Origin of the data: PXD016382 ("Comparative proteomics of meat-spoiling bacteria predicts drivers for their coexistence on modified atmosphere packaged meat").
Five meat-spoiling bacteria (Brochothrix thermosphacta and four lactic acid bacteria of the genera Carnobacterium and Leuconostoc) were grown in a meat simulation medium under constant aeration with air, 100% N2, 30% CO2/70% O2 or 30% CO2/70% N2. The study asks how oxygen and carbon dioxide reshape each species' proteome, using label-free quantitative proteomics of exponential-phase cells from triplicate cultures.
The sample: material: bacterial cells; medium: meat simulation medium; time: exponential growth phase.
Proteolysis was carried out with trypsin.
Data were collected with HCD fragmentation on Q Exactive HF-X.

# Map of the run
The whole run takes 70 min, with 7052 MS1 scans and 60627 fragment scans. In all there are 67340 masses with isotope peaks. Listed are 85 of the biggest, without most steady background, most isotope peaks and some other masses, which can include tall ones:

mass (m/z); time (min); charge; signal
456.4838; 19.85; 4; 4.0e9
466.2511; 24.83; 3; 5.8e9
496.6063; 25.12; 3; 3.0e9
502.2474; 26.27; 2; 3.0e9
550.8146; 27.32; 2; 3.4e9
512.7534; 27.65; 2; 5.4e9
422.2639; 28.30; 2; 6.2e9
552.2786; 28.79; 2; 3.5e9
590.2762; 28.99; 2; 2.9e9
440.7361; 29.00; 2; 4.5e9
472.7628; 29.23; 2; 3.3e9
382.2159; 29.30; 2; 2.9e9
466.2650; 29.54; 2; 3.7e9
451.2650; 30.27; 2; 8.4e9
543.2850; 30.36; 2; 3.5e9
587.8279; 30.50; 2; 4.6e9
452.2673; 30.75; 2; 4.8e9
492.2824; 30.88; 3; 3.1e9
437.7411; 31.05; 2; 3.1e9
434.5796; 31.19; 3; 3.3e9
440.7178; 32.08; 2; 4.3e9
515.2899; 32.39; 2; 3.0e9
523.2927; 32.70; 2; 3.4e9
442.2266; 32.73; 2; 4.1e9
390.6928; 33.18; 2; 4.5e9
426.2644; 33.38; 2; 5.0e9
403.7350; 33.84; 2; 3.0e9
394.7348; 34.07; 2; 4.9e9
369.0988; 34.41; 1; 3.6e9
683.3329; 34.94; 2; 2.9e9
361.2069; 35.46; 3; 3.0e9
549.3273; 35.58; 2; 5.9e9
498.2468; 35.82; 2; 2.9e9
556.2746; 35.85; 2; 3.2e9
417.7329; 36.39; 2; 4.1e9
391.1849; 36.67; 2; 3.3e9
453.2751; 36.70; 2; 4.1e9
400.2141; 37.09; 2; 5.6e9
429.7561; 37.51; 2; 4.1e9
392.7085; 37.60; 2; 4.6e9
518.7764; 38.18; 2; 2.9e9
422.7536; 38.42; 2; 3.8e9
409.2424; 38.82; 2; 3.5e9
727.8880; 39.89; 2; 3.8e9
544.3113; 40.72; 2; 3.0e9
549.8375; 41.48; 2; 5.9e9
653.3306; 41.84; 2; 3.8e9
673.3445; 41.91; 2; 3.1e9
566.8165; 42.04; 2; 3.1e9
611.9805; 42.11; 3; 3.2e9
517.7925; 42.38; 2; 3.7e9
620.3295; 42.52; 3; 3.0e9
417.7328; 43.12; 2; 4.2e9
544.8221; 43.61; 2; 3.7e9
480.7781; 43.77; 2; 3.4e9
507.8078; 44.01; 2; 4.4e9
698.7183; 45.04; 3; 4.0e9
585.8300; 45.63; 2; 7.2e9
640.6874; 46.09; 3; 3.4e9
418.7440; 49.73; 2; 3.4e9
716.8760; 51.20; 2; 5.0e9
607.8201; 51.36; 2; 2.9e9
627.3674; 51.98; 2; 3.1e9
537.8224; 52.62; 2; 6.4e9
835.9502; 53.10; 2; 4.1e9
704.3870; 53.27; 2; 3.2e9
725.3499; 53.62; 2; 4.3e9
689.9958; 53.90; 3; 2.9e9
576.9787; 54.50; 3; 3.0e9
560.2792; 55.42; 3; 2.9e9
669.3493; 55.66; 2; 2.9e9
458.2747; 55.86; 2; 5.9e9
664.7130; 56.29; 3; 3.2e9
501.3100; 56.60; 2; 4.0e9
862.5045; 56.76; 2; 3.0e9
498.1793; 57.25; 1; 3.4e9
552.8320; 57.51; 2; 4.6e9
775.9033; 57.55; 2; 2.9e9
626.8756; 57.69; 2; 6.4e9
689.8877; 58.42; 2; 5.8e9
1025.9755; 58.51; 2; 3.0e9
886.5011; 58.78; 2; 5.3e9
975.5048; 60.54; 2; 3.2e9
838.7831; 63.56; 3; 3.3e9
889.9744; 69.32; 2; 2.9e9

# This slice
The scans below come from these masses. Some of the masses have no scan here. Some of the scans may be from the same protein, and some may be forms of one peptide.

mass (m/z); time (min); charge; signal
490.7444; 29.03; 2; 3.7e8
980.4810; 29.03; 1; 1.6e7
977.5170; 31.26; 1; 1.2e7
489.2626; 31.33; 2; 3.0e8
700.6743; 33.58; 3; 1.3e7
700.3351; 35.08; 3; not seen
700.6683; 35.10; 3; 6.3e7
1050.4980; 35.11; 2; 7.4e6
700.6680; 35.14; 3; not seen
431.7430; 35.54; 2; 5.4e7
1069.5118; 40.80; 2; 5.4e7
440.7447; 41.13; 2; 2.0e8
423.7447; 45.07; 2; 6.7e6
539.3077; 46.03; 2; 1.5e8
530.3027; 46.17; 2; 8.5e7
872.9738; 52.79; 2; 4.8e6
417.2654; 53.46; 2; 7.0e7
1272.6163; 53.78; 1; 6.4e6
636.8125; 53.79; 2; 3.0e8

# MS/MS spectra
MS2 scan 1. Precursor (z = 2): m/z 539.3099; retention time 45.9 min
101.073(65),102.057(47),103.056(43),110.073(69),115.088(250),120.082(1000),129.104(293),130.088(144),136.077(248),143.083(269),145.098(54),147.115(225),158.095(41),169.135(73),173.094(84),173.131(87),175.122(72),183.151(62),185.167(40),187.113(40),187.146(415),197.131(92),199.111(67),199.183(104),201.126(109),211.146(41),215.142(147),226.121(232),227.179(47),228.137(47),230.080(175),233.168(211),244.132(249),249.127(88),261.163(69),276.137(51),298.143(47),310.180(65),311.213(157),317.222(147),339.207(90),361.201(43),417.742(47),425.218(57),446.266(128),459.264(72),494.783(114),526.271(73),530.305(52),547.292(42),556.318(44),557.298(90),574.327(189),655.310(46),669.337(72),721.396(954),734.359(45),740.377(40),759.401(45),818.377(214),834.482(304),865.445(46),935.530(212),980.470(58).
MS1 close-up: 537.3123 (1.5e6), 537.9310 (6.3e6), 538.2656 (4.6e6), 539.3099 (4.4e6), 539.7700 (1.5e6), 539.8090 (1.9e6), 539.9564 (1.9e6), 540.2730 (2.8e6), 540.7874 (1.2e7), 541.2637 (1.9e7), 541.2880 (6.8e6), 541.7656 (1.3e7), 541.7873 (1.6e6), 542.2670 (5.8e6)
Identified fragments: y1 147.12, y3 317.22, y4 446.27, y5 574.33, y6 721.40, y6 2+ 361.20, y7 834.48, y7 2+ 417.74, y8 935.53, b2 143.08, b3 244.13, y1-H2O 129.10, y1-NH3 130.09, y5-H2O 556.32, y5-NH3 557.30, y8-H2O 2+ 459.26, y9-H2O 2+ 494.78, b3-H2O 226.12, b4-H2O 339.21, a2 115.09, precursor-H2O 2+ 530.31, int AT-CO 145.10, int AT 173.09, int TL-CO 187.15, int TL-H2O 197.13, int TL 215.14, int LF-CO 233.17, int LF 261.16, int FQ 276.14, immonium Q 101.07, immonium E 102.06, immonium F 120.08
Putative peptide: AATLFQEGLK
Estimated confidence: confident, 99%
Close rivals: n/a

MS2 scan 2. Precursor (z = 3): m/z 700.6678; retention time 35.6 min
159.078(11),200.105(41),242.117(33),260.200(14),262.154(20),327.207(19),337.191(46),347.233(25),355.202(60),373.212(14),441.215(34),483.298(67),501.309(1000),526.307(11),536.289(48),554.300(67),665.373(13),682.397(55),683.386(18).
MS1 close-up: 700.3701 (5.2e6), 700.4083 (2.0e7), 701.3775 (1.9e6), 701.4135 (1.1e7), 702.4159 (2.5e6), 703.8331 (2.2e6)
Identified fragments: none
Putative peptide: no reliable match

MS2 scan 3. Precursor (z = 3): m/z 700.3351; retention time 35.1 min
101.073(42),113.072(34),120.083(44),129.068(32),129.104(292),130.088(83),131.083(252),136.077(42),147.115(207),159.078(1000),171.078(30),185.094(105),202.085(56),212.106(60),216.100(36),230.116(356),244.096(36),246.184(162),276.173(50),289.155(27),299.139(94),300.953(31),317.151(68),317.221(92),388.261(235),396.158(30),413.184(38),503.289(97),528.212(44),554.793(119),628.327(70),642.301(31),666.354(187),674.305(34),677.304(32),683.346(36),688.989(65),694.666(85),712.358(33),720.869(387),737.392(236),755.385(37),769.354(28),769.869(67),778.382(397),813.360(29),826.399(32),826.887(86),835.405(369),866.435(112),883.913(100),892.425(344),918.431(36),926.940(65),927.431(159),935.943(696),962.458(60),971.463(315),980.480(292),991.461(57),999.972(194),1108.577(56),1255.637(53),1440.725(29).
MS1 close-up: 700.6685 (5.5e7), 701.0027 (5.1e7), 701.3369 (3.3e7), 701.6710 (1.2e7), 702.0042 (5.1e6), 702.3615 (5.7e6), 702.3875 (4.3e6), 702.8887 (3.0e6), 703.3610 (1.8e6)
Identified fragments: y1 147.12, y2 246.18, y3 317.22, y4 388.26, y5 503.29, y6 666.35, y7 737.39, y8 866.44, y9 980.48, y10 1108.58, y10 2+ 554.79, y11 1255.64, y11 2+ 628.33, y13 1440.73, y13 2+ 720.87, b2 159.08, b3 230.12, b4 317.15, y1-H2O 129.10, y1-NH3 130.09, y12-H2O 2+ 683.35, y13-NH3 2+ 712.36, y15-NH3 2+ 826.40, y17-NH3 2+ 926.94, b3-H2O 212.11, b4-H2O 299.14, b5-H2O 413.18, b6-NH3 528.21, a2 131.08, a4 289.16, precursor-NH3 3+ 694.67, int GA 129.07, int SN 202.09, int GAS 216.10, int NE 244.10, int FK 276.17, immonium Q 101.07, immonium F 120.08, immonium Y 136.08
Putative peptide: TGASNNNGQFKNEAYDAAVK
Estimated confidence: probable, 90%
Close rivals: n/a

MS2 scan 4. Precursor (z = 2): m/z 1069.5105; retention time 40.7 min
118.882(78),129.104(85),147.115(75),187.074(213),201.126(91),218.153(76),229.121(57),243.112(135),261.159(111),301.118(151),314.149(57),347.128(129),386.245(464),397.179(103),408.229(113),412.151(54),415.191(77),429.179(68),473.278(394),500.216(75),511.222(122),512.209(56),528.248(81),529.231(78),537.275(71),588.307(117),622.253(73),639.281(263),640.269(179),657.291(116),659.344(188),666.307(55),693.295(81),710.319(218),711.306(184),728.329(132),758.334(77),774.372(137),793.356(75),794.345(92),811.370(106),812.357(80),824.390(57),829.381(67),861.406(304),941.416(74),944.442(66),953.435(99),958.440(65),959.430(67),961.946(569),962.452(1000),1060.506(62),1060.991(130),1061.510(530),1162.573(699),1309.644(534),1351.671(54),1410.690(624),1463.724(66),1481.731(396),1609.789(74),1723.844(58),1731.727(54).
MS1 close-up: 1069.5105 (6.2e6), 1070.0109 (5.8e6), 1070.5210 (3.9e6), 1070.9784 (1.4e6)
Identified fragments: y1 147.12, y2 218.15, y4 386.25, y5 473.28, y6 588.31, y7 659.34, y8 774.37, y9 861.41, y10 962.45, y12 1162.57, y13 1309.64, y14 1410.69, y15 1481.73, y16 1609.79, y17 1723.84, b2 229.12, b4 415.19, b5 529.23, b6 657.29, b7 728.33, b8 829.38, y1-H2O 129.10, y10-H2O 944.44, y15-H2O 1463.72, b4-H2O 397.18, b5-H2O 511.22, b5-NH3 512.21, b6-H2O 639.28, b6-NH3 640.27, b7-H2O 710.32, b7-NH3 711.31, b8-H2O 811.37, b8-NH3 812.36, b9-H2O 958.44, b9-NH3 959.43, a2 201.13, precursor-H2O 2+ 1060.51, precursor-NH3 2+ 1060.99, int GE 187.07, int NQ 243.11, int GEN 301.12, int NQA 314.15, int GENQ 429.18
Putative peptide: EVGENQATFTVTSDADSPAAK
Estimated confidence: confident, 99%
Close rivals: n/a
Another precursor seems to contribute: SEPNMNDERELSAEEFNK (2+), giving y2 261.16, y3 408.23, y4 537.28, y7 824.39, y11 1351.67, b15 1731.73

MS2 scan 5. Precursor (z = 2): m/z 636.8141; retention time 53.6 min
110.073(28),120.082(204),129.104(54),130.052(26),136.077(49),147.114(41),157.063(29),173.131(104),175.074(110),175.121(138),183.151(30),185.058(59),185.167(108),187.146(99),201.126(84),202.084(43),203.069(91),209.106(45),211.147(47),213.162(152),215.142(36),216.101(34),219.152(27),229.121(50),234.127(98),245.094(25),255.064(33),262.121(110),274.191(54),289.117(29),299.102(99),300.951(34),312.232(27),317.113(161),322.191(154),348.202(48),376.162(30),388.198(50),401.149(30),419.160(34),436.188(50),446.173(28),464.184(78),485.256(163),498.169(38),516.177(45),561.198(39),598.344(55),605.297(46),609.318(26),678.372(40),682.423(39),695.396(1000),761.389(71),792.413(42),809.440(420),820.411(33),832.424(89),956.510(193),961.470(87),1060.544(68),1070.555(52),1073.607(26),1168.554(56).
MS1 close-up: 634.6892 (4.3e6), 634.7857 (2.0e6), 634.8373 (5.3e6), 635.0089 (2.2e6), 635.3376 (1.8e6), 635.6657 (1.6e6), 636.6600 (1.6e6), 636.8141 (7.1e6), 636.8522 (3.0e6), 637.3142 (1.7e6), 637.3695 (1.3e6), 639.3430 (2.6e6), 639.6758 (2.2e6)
Identified fragments: y1 175.12, y2 322.19, y3 485.26, y4 598.34, y5 695.40, y5 2+ 348.20, y6 809.44, y7 956.51, y8 1070.56, b2 203.07, b3 317.11, b4 464.18, y5-NH3 678.37, y6-NH3 792.41, b2-H2O 185.06, b3-H2O 299.10, b4-H2O 446.17, b5-NH3 561.20, a2 175.07, a3 289.12, a4 436.19, int PL-CO 183.15, int SN 202.08, int PL 211.15, int NF-CO 234.13, int NF 262.12, immonium F 120.08, immonium Y 136.08
Putative peptide: DSNFNPLYFR
Estimated confidence: confident, 99%
Close rivals: n/a

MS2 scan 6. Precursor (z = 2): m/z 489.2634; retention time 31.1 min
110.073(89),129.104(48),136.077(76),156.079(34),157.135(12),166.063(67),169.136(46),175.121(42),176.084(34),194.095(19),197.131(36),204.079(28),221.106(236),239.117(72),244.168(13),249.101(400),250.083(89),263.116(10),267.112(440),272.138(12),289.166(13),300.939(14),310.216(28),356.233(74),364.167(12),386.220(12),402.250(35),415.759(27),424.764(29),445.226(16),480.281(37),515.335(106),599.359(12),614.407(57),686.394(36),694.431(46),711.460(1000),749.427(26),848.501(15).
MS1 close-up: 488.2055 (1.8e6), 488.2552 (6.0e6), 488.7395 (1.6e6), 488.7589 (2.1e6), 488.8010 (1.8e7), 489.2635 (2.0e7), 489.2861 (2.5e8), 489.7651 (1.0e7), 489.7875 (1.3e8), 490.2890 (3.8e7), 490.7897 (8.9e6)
Identified fragments: y2 244.17, y5 599.36, y6 686.39, y1-H2O 129.10, y8-NH3 2+ 445.23, immonium Y 136.08
Putative peptide: AGYSLQNPK
Estimated confidence: probable, 90%
Close rivals: n/a

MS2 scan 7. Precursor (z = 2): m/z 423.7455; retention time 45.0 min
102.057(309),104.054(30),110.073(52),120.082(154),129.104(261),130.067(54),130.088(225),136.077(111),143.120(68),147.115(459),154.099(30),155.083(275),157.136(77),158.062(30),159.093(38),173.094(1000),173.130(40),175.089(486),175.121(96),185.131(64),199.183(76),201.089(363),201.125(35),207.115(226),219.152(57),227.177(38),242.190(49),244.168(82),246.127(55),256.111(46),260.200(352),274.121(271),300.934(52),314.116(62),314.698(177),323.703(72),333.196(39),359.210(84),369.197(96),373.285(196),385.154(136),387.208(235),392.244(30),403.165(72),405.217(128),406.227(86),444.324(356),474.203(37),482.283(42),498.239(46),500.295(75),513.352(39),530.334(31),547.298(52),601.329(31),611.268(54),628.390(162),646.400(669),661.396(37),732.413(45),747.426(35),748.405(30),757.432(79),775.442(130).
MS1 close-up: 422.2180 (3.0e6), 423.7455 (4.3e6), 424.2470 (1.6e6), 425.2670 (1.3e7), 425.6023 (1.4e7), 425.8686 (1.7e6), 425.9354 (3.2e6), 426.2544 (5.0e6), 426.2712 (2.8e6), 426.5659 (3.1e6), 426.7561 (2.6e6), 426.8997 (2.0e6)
Identified fragments: y1 147.12, y2 260.20, y3 373.29, y4 444.32, b4 403.17, b5 474.20, y1-H2O 129.10, y1-NH3 130.09, y2-H2O 242.19, b4-H2O 385.15, immonium E 102.06, immonium M 104.05
Putative peptide: MAEAALLK
Estimated confidence: likely, 70%
Close rivals: n/a

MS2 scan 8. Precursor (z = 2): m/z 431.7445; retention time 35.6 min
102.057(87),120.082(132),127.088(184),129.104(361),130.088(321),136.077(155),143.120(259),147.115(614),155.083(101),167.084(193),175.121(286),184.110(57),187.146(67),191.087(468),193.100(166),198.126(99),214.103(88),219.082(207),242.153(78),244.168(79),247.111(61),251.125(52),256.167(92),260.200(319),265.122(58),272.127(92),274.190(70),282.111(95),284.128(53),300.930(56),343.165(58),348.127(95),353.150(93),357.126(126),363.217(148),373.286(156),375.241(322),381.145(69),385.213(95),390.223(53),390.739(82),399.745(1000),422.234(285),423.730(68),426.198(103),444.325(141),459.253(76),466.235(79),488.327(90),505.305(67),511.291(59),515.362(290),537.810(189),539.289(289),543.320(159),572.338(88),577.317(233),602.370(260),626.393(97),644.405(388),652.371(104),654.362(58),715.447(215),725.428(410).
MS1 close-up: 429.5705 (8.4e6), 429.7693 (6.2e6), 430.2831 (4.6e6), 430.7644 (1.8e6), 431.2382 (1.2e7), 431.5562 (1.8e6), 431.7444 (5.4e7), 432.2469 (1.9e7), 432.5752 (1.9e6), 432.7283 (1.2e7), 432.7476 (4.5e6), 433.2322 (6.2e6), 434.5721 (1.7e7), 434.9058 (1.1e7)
Identified fragments: y1 147.12, y2 260.20, y3 373.29, y4 444.33, y5 515.36, y6 644.41, y7 715.45, b2 219.08, b3 348.13, y1-H2O 129.10, y1-NH3 130.09, y6-H2O 626.39, b2-CH4SO 155.08, b3-CH4SO 284.13, b6-CH4SO 539.29, b7-CH4SO 652.37, a2 191.09, precursor-CH4SO 2+ 399.75, int AAL 256.17, int AEA 272.13, int AEAA 343.17, int EAAL 385.21, immonium E 102.06
Putative peptide: M[Oxidation]AEAALLK
Estimated confidence: confident, 99%
Close rivals: n/a

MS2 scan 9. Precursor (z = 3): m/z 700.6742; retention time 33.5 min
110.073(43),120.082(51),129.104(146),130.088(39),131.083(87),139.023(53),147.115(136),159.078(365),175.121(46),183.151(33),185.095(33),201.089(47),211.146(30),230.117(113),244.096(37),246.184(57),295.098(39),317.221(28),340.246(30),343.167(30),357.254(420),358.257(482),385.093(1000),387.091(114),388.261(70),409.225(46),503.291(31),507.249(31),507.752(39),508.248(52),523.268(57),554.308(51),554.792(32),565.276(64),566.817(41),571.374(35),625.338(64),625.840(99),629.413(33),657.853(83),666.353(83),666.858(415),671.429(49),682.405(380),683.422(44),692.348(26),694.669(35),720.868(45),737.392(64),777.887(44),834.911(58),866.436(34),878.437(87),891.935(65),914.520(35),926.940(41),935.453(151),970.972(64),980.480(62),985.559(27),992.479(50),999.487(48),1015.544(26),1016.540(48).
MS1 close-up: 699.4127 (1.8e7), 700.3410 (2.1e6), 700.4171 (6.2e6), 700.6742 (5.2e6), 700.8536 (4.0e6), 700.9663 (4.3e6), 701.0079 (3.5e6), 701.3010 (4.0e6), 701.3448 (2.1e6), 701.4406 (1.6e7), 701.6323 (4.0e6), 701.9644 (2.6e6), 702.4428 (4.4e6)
Identified fragments: y1 147.12, y2 246.18, y3 317.22, y4 388.26, y5 503.29, y6 666.35, y7 737.39, y8 866.44, y9 980.48, y10 2+ 554.79, y13 2+ 720.87, y14 2+ 777.89, y15 2+ 834.91, y16 2+ 891.94, y17 2+ 935.45, y18 2+ 970.97, y19 2+ 999.49, b2 159.08, b3 230.12, y1-H2O 129.10, y1-NH3 130.09, y17-NH3 2+ 926.94, a2 131.08, precursor-NH3 3+ 694.67, immonium F 120.08
Putative peptide: TGASNNNGQFKNEAYDAAVK isolated at M+1
Estimated confidence: confident, 99%
Close rivals: n/a

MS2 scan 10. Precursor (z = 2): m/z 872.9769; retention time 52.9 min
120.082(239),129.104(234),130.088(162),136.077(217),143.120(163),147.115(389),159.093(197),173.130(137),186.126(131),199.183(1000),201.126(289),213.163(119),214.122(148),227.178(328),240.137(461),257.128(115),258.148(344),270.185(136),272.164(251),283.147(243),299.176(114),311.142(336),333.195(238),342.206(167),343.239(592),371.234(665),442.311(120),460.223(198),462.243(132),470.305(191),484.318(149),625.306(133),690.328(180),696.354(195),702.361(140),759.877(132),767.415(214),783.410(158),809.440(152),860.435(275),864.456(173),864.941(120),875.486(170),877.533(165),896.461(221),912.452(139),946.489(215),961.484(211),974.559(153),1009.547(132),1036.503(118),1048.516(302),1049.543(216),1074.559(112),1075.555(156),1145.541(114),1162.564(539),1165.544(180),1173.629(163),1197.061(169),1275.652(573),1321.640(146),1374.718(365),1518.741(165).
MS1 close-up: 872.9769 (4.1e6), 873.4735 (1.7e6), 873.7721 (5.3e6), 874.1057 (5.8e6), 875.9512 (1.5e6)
Identified fragments: y1 147.12, y2 333.20, y5 690.33, y7 860.44, y8 961.48, y9 1048.52, y10 1162.56, y11 1275.65, y12 1374.72, b2 201.13, b3 258.15, b4 371.23, b5 470.31, y1-H2O 129.10, y1-NH3 130.09, y10-NH3 1145.54, b3-H2O 240.14, a2 173.13, a4 343.24, a5 442.31, precursor-NH3 2+ 864.46, int IV 213.16, int GIV 270.19, int TGI 272.16, immonium W 159.09
Putative peptide: VTGIVLNSTGLNQDWK
Estimated confidence: confident, 99%
Close rivals: n/a

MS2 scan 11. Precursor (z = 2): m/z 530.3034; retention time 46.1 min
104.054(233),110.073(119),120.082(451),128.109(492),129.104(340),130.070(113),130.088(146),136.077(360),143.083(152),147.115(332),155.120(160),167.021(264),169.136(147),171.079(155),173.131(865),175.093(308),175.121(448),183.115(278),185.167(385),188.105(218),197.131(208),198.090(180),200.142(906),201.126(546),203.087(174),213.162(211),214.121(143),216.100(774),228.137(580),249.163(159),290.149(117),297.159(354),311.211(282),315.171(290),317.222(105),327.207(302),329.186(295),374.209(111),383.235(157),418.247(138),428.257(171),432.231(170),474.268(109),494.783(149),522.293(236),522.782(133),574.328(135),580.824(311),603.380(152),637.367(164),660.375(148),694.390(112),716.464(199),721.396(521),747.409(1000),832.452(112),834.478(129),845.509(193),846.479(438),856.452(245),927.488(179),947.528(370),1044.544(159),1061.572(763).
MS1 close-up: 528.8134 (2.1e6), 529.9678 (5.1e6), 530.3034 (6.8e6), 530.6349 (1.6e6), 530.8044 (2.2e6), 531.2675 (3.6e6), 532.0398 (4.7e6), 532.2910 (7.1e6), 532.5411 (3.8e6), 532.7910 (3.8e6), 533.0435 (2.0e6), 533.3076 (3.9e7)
Identified fragments: y1 147.12, y3 317.22, y5 574.33, y6 721.40, y7 834.48, y9 2+ 494.78, b2 143.08, y1-H2O 129.10, y1-NH3 130.09, y4-H2O 428.26, immonium F 120.08
Putative peptide: AAT[Dehydrated]LFQEGLK
Estimated confidence: possible, 40%
Close rivals: n/a

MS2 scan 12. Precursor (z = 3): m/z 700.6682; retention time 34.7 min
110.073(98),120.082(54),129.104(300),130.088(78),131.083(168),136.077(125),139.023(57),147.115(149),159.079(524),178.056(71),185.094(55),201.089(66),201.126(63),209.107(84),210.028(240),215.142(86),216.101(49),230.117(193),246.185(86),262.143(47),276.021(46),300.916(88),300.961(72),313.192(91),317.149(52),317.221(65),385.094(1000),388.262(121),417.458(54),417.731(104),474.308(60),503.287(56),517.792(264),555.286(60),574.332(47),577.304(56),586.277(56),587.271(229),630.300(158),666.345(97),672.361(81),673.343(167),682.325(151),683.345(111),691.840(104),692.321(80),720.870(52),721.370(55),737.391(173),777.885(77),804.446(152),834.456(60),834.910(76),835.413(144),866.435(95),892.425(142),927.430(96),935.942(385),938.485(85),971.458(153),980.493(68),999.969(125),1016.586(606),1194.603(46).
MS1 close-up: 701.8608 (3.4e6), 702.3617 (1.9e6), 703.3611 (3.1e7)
Identified fragments: y1 147.12, y2 246.19, y3 317.22, y4 388.26, y5 503.29, y6 666.35, y7 737.39, y8 866.44, y9 980.49, y13 2+ 720.87, y14 2+ 777.89, y15 2+ 834.91, y16 2+ 892.43, y17 2+ 935.94, y18 2+ 971.46, y19 2+ 999.97, b2 159.08, b3 230.12, b4 317.15, y1-H2O 129.10, y1-NH3 130.09, y12-H2O 2+ 683.35, y17-NH3 2+ 927.43, a2 131.08, int GAS 216.10, immonium F 120.08, immonium Y 136.08, y13 2+ M+1 721.37, y15 2+ M+1 835.41
Putative peptide: TGASN[Deamidated]NNGQFKNEAYDAAVK
Estimated confidence: possible, 50%
Close rivals: TGASNN[Deamidated]NGQFKNEAYDAAVK - unlikely, 25%; TGASNNN[Deamidated]GQFKNEAYDAAVK - unlikely, 20%

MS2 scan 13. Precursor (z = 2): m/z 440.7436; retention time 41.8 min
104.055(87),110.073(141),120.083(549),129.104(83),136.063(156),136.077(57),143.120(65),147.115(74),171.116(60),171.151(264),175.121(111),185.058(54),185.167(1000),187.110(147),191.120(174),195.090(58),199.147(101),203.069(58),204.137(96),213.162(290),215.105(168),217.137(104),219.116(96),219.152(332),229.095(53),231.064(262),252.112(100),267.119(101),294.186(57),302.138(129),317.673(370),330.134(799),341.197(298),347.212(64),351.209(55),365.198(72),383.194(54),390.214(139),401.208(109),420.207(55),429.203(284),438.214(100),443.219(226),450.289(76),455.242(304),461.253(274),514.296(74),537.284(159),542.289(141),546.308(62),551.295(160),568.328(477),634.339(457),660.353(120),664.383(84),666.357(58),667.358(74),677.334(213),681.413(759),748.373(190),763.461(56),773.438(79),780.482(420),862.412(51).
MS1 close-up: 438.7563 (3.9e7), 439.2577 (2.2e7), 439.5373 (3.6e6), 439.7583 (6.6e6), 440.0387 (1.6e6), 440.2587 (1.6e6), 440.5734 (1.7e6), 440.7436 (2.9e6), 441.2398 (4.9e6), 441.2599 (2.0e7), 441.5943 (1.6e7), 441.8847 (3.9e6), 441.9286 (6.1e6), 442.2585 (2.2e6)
Identified fragments: y1 175.12, y3 390.21, y4 537.28, y5 634.34, y5 2+ 317.67, a2 219.15, immonium F 120.08
Putative peptide: FVPFSQR
Estimated confidence: probable, 90%
Close rivals: n/a

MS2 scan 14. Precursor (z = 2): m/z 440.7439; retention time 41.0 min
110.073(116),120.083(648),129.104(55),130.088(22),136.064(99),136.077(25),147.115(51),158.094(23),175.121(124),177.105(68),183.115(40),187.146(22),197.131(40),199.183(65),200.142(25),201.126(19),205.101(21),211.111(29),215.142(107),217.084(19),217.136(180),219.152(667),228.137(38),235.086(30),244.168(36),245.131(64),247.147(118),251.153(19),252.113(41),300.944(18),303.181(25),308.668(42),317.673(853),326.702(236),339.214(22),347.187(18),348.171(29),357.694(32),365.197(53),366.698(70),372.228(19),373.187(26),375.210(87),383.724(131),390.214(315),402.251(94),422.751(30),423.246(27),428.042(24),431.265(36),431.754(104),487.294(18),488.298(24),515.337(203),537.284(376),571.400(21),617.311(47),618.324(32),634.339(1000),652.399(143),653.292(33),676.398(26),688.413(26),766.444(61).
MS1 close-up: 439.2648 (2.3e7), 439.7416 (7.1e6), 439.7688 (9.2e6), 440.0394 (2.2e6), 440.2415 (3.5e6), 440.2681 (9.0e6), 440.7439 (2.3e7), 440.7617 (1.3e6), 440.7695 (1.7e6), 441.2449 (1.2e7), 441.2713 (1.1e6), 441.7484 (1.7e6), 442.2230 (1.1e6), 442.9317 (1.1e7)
The same precursor as scan 13. Recurring here: that scan's y1, y3, y4, y5 and y5 2+.
Identified fragments: y1 175.12, y2 303.18, y3 390.21, y4 537.28, y5 634.34, y5 2+ 317.67, b2 247.15, y1-NH3 158.09, y3-NH3 373.19, y5-NH3 617.31, y5-H2O 2+ 308.67, a2 219.15, int VP 197.13, int PF-CO 217.14, int PF 245.13, immonium F 120.08
Putative peptide: FVPFSQR
Estimated confidence: confident, 98%
Close rivals: n/a

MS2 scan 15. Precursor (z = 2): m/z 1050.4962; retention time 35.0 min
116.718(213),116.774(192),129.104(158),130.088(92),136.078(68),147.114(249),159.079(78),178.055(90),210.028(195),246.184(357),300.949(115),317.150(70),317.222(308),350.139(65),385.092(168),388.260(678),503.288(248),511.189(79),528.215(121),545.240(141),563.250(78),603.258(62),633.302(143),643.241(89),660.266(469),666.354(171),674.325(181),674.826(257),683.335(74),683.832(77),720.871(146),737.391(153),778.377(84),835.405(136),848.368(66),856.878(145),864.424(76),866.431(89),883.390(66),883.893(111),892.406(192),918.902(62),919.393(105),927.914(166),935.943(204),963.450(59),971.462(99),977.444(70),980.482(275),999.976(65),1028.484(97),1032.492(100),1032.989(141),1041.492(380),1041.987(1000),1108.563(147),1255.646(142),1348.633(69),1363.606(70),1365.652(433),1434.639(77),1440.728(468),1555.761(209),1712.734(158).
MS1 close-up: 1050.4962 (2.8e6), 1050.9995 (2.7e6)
Against scan 3, the neutral mass is about 0.99 Da heavier. Recurring here: scan 3's y5, y6, y7, y8, y9, y11, y13 and y13 2+.
Identified fragments: y1 147.11, y2 246.18, y3 317.22, y4 388.26, y5 503.29, y6 666.35, y7 737.39, y8 866.43, y9 980.48, y11 1255.65, y13 1440.73, y13 2+ 720.87, y14 1555.76, y14 2+ 778.38, y15 2+ 835.41, y17 2+ 935.94, y18 2+ 971.46, y19 2+ 999.98, b2 159.08, b4 317.15, b6 545.24, b7 660.27, b13 1363.61, b14 1434.64, b16 1712.73, b16 2+ 856.88, b18 2+ 927.91, b19 2+ 977.44, y1-H2O 129.10, y1-NH3 130.09, y9-NH3 963.45, b6-NH3 528.22, b7-NH3 643.24, b17-H2O 2+ 883.39, b18-H2O 2+ 918.90, b18-NH3 2+ 919.39, precursor-H2O 2+ 1041.49, precursor-NH3 2+ 1041.99, int AYD 350.14, immonium Y 136.08, b17-H2O 2+ M+1 883.89
Putative peptide: TGASNNN[Deamidated]GQFKNEAYDAAVK
Estimated confidence: confident, 99%
Close rivals: n/a

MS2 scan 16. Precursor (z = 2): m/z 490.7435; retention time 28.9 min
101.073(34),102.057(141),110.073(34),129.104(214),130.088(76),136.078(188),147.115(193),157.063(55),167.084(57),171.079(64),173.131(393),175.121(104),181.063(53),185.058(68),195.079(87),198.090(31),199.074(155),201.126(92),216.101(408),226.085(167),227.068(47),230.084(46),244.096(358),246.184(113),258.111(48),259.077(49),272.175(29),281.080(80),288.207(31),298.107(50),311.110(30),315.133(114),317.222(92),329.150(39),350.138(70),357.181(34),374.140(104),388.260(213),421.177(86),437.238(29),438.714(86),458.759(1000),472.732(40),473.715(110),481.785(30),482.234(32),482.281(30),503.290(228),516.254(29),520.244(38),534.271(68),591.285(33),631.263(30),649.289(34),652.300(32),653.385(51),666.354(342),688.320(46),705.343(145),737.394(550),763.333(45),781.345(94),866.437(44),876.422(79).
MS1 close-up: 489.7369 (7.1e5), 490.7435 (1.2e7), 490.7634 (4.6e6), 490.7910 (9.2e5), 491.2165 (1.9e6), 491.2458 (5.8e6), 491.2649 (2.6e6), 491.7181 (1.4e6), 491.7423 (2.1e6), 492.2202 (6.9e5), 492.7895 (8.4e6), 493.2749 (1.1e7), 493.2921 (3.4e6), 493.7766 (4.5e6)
Compared with scan 3, this peptide measures about 1118.51 Da lighter. The peaks in common include scan 3's y1, y2, y3, y4, y5, y6, y7 and y8.
Identified fragments: y1 147.12, y2 246.18, y3 317.22, y4 388.26, y5 503.29, y6 666.35, y7 737.39, y8 866.44, b2 244.10, b3 315.13, y1-H2O 129.10, y1-NH3 130.09, b2-H2O 226.09, b2-NH3 227.07, b3-NH3 298.11, a2 216.10, precursor-NH3 2+ 482.23, int DAA 258.11, int AYD 350.14, int DAAV 357.18, int AYDA 421.18, immonium E 102.06, immonium Y 136.08
Putative peptide: NEAYDAAVK
Estimated confidence: confident, 99%
Close rivals: n/a

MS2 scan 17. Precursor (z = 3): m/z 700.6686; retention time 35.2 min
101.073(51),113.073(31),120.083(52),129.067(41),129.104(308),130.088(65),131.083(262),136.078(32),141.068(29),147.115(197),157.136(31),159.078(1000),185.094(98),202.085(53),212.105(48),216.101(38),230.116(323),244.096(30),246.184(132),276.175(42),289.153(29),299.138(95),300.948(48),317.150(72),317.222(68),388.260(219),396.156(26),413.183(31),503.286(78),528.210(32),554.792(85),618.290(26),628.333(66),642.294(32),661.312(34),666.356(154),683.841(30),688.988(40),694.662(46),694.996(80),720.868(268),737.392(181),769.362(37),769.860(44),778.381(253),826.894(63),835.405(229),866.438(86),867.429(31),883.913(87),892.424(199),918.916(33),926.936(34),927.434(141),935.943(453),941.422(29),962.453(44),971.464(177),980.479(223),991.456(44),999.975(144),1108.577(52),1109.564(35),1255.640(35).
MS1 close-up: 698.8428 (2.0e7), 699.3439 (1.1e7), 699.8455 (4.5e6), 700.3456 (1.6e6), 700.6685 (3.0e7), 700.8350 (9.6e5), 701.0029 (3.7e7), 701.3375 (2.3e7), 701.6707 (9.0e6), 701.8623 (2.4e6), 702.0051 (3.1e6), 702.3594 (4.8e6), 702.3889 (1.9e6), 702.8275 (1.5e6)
Same neutral mass as scan 15, at another charge and at about the same time. Recurring here: that scan's y9, y11, y13 2+, y14 2+, y15 2+, y17 2+, y18 2+ and y19 2+.
Identified fragments: y1 147.12, y2 246.18, y3 317.22, y4 388.26, y5 503.29, y6 666.36, y7 737.39, y8 866.44, y9 980.48, y10 1108.58, y10 2+ 554.79, y11 1255.64, y11 2+ 628.33, y13 2+ 720.87, y14 2+ 778.38, y15 2+ 835.41, y16 2+ 892.42, y17 2+ 935.94, y18 2+ 971.46, y19 2+ 999.98, b2 159.08, b3 230.12, b4 317.15, y1-H2O 129.10, y1-NH3 130.09, y12-NH3 2+ 683.84, y15-NH3 2+ 826.89, y16-NH3 2+ 883.91, y17-H2O 2+ 926.94, y17-NH3 2+ 927.43, y19-NH3 2+ 991.46, b2-H2O 141.07, b3-H2O 212.11, b4-H2O 299.14, b5-H2O 413.18, b6-NH3 528.21, a2 131.08, a4 289.15, precursor-H2O 3+ 694.66, precursor-NH3 3+ 695.00, int GA 129.07, int SN 202.09, int GAS 216.10, int NE 244.10, int FK 276.18, immonium Q 101.07, immonium F 120.08, immonium Y 136.08
Putative peptide: TGASNNN[Deamidated]GQFKNEAYDAAVK
Estimated confidence: confident, 98%
Close rivals: n/a

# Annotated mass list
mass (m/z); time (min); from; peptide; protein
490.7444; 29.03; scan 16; NEAYDAAVK; Peptide ABC transporter substrate-binding protein (A0ABS7V131)
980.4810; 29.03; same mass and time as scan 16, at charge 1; NEAYDAAVK; Peptide ABC transporter substrate-binding protein (A0ABS7V131)
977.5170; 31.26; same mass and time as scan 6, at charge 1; AGYSLQNPK; Peptide ABC transporter substrate-binding protein (A0ABS7V131)
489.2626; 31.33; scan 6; AGYSLQNPK; Peptide ABC transporter substrate-binding protein (A0ABS7V131)
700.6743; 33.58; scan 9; TGASNNNGQFKNEAYDAAVK isolated at M+1; Peptide ABC transporter substrate-binding protein (A0ABS7V131)
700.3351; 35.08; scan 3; TGASNNNGQFKNEAYDAAVK; Peptide ABC transporter substrate-binding protein (A0ABS7V131)
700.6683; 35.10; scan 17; TGASNNN[Deamidated]GQFKNEAYDAAVK; Peptide ABC transporter substrate-binding protein (A0ABS7V131)
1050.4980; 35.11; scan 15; TGASNNN[Deamidated]GQFKNEAYDAAVK; Peptide ABC transporter substrate-binding protein (A0ABS7V131)
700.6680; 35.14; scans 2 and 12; TGASN[Deamidated]NNGQFKNEAYDAAVK (site uncertain); Peptide ABC transporter substrate-binding protein (A0ABS7V131)
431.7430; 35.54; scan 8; M[Oxidation]AEAALLK; Peptide ABC transporter substrate-binding protein (A0ABS7V131)
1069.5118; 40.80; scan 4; EVGENQATFTVTSDADSPAAK; Peptide ABC transporter substrate-binding protein (A0ABS7V131)
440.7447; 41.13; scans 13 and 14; FVPFSQR; Peptide ABC transporter substrate-binding protein (A0ABS7V131)
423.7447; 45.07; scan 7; MAEAALLK (uncertain); Peptide ABC transporter substrate-binding protein (A0ABS7V131), if the peptide is right
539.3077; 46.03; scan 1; AATLFQEGLK; Peptide ABC transporter substrate-binding protein (A0ABS7V131)
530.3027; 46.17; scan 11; AAT[Dehydrated]LFQEGLK (only a guess); Peptide ABC transporter substrate-binding protein (A0ABS7V131), if the peptide is right
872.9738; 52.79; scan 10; VTGIVLNSTGLNQDWK; Peptide ABC transporter substrate-binding protein (A0ABS7V131)
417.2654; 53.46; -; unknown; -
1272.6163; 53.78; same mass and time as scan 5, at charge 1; DSNFNPLYFR; Peptide ABC transporter substrate-binding protein (A0ABS7V131)
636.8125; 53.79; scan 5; DSNFNPLYFR; Peptide ABC transporter substrate-binding protein (A0ABS7V131)

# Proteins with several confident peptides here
- Scans 1, 3, 4, 5, 6, 8, 9, 10, 12, 13, 14, 15, 16 and 17: 9 peptides of Peptide ABC transporter substrate-binding protein (KIJ07_01280, A0ABS7V131). These scans cover residues 369-399, 422-428, 460-479 and 498-540 of its 545 residues. Scans 7 and 11 may belong here too.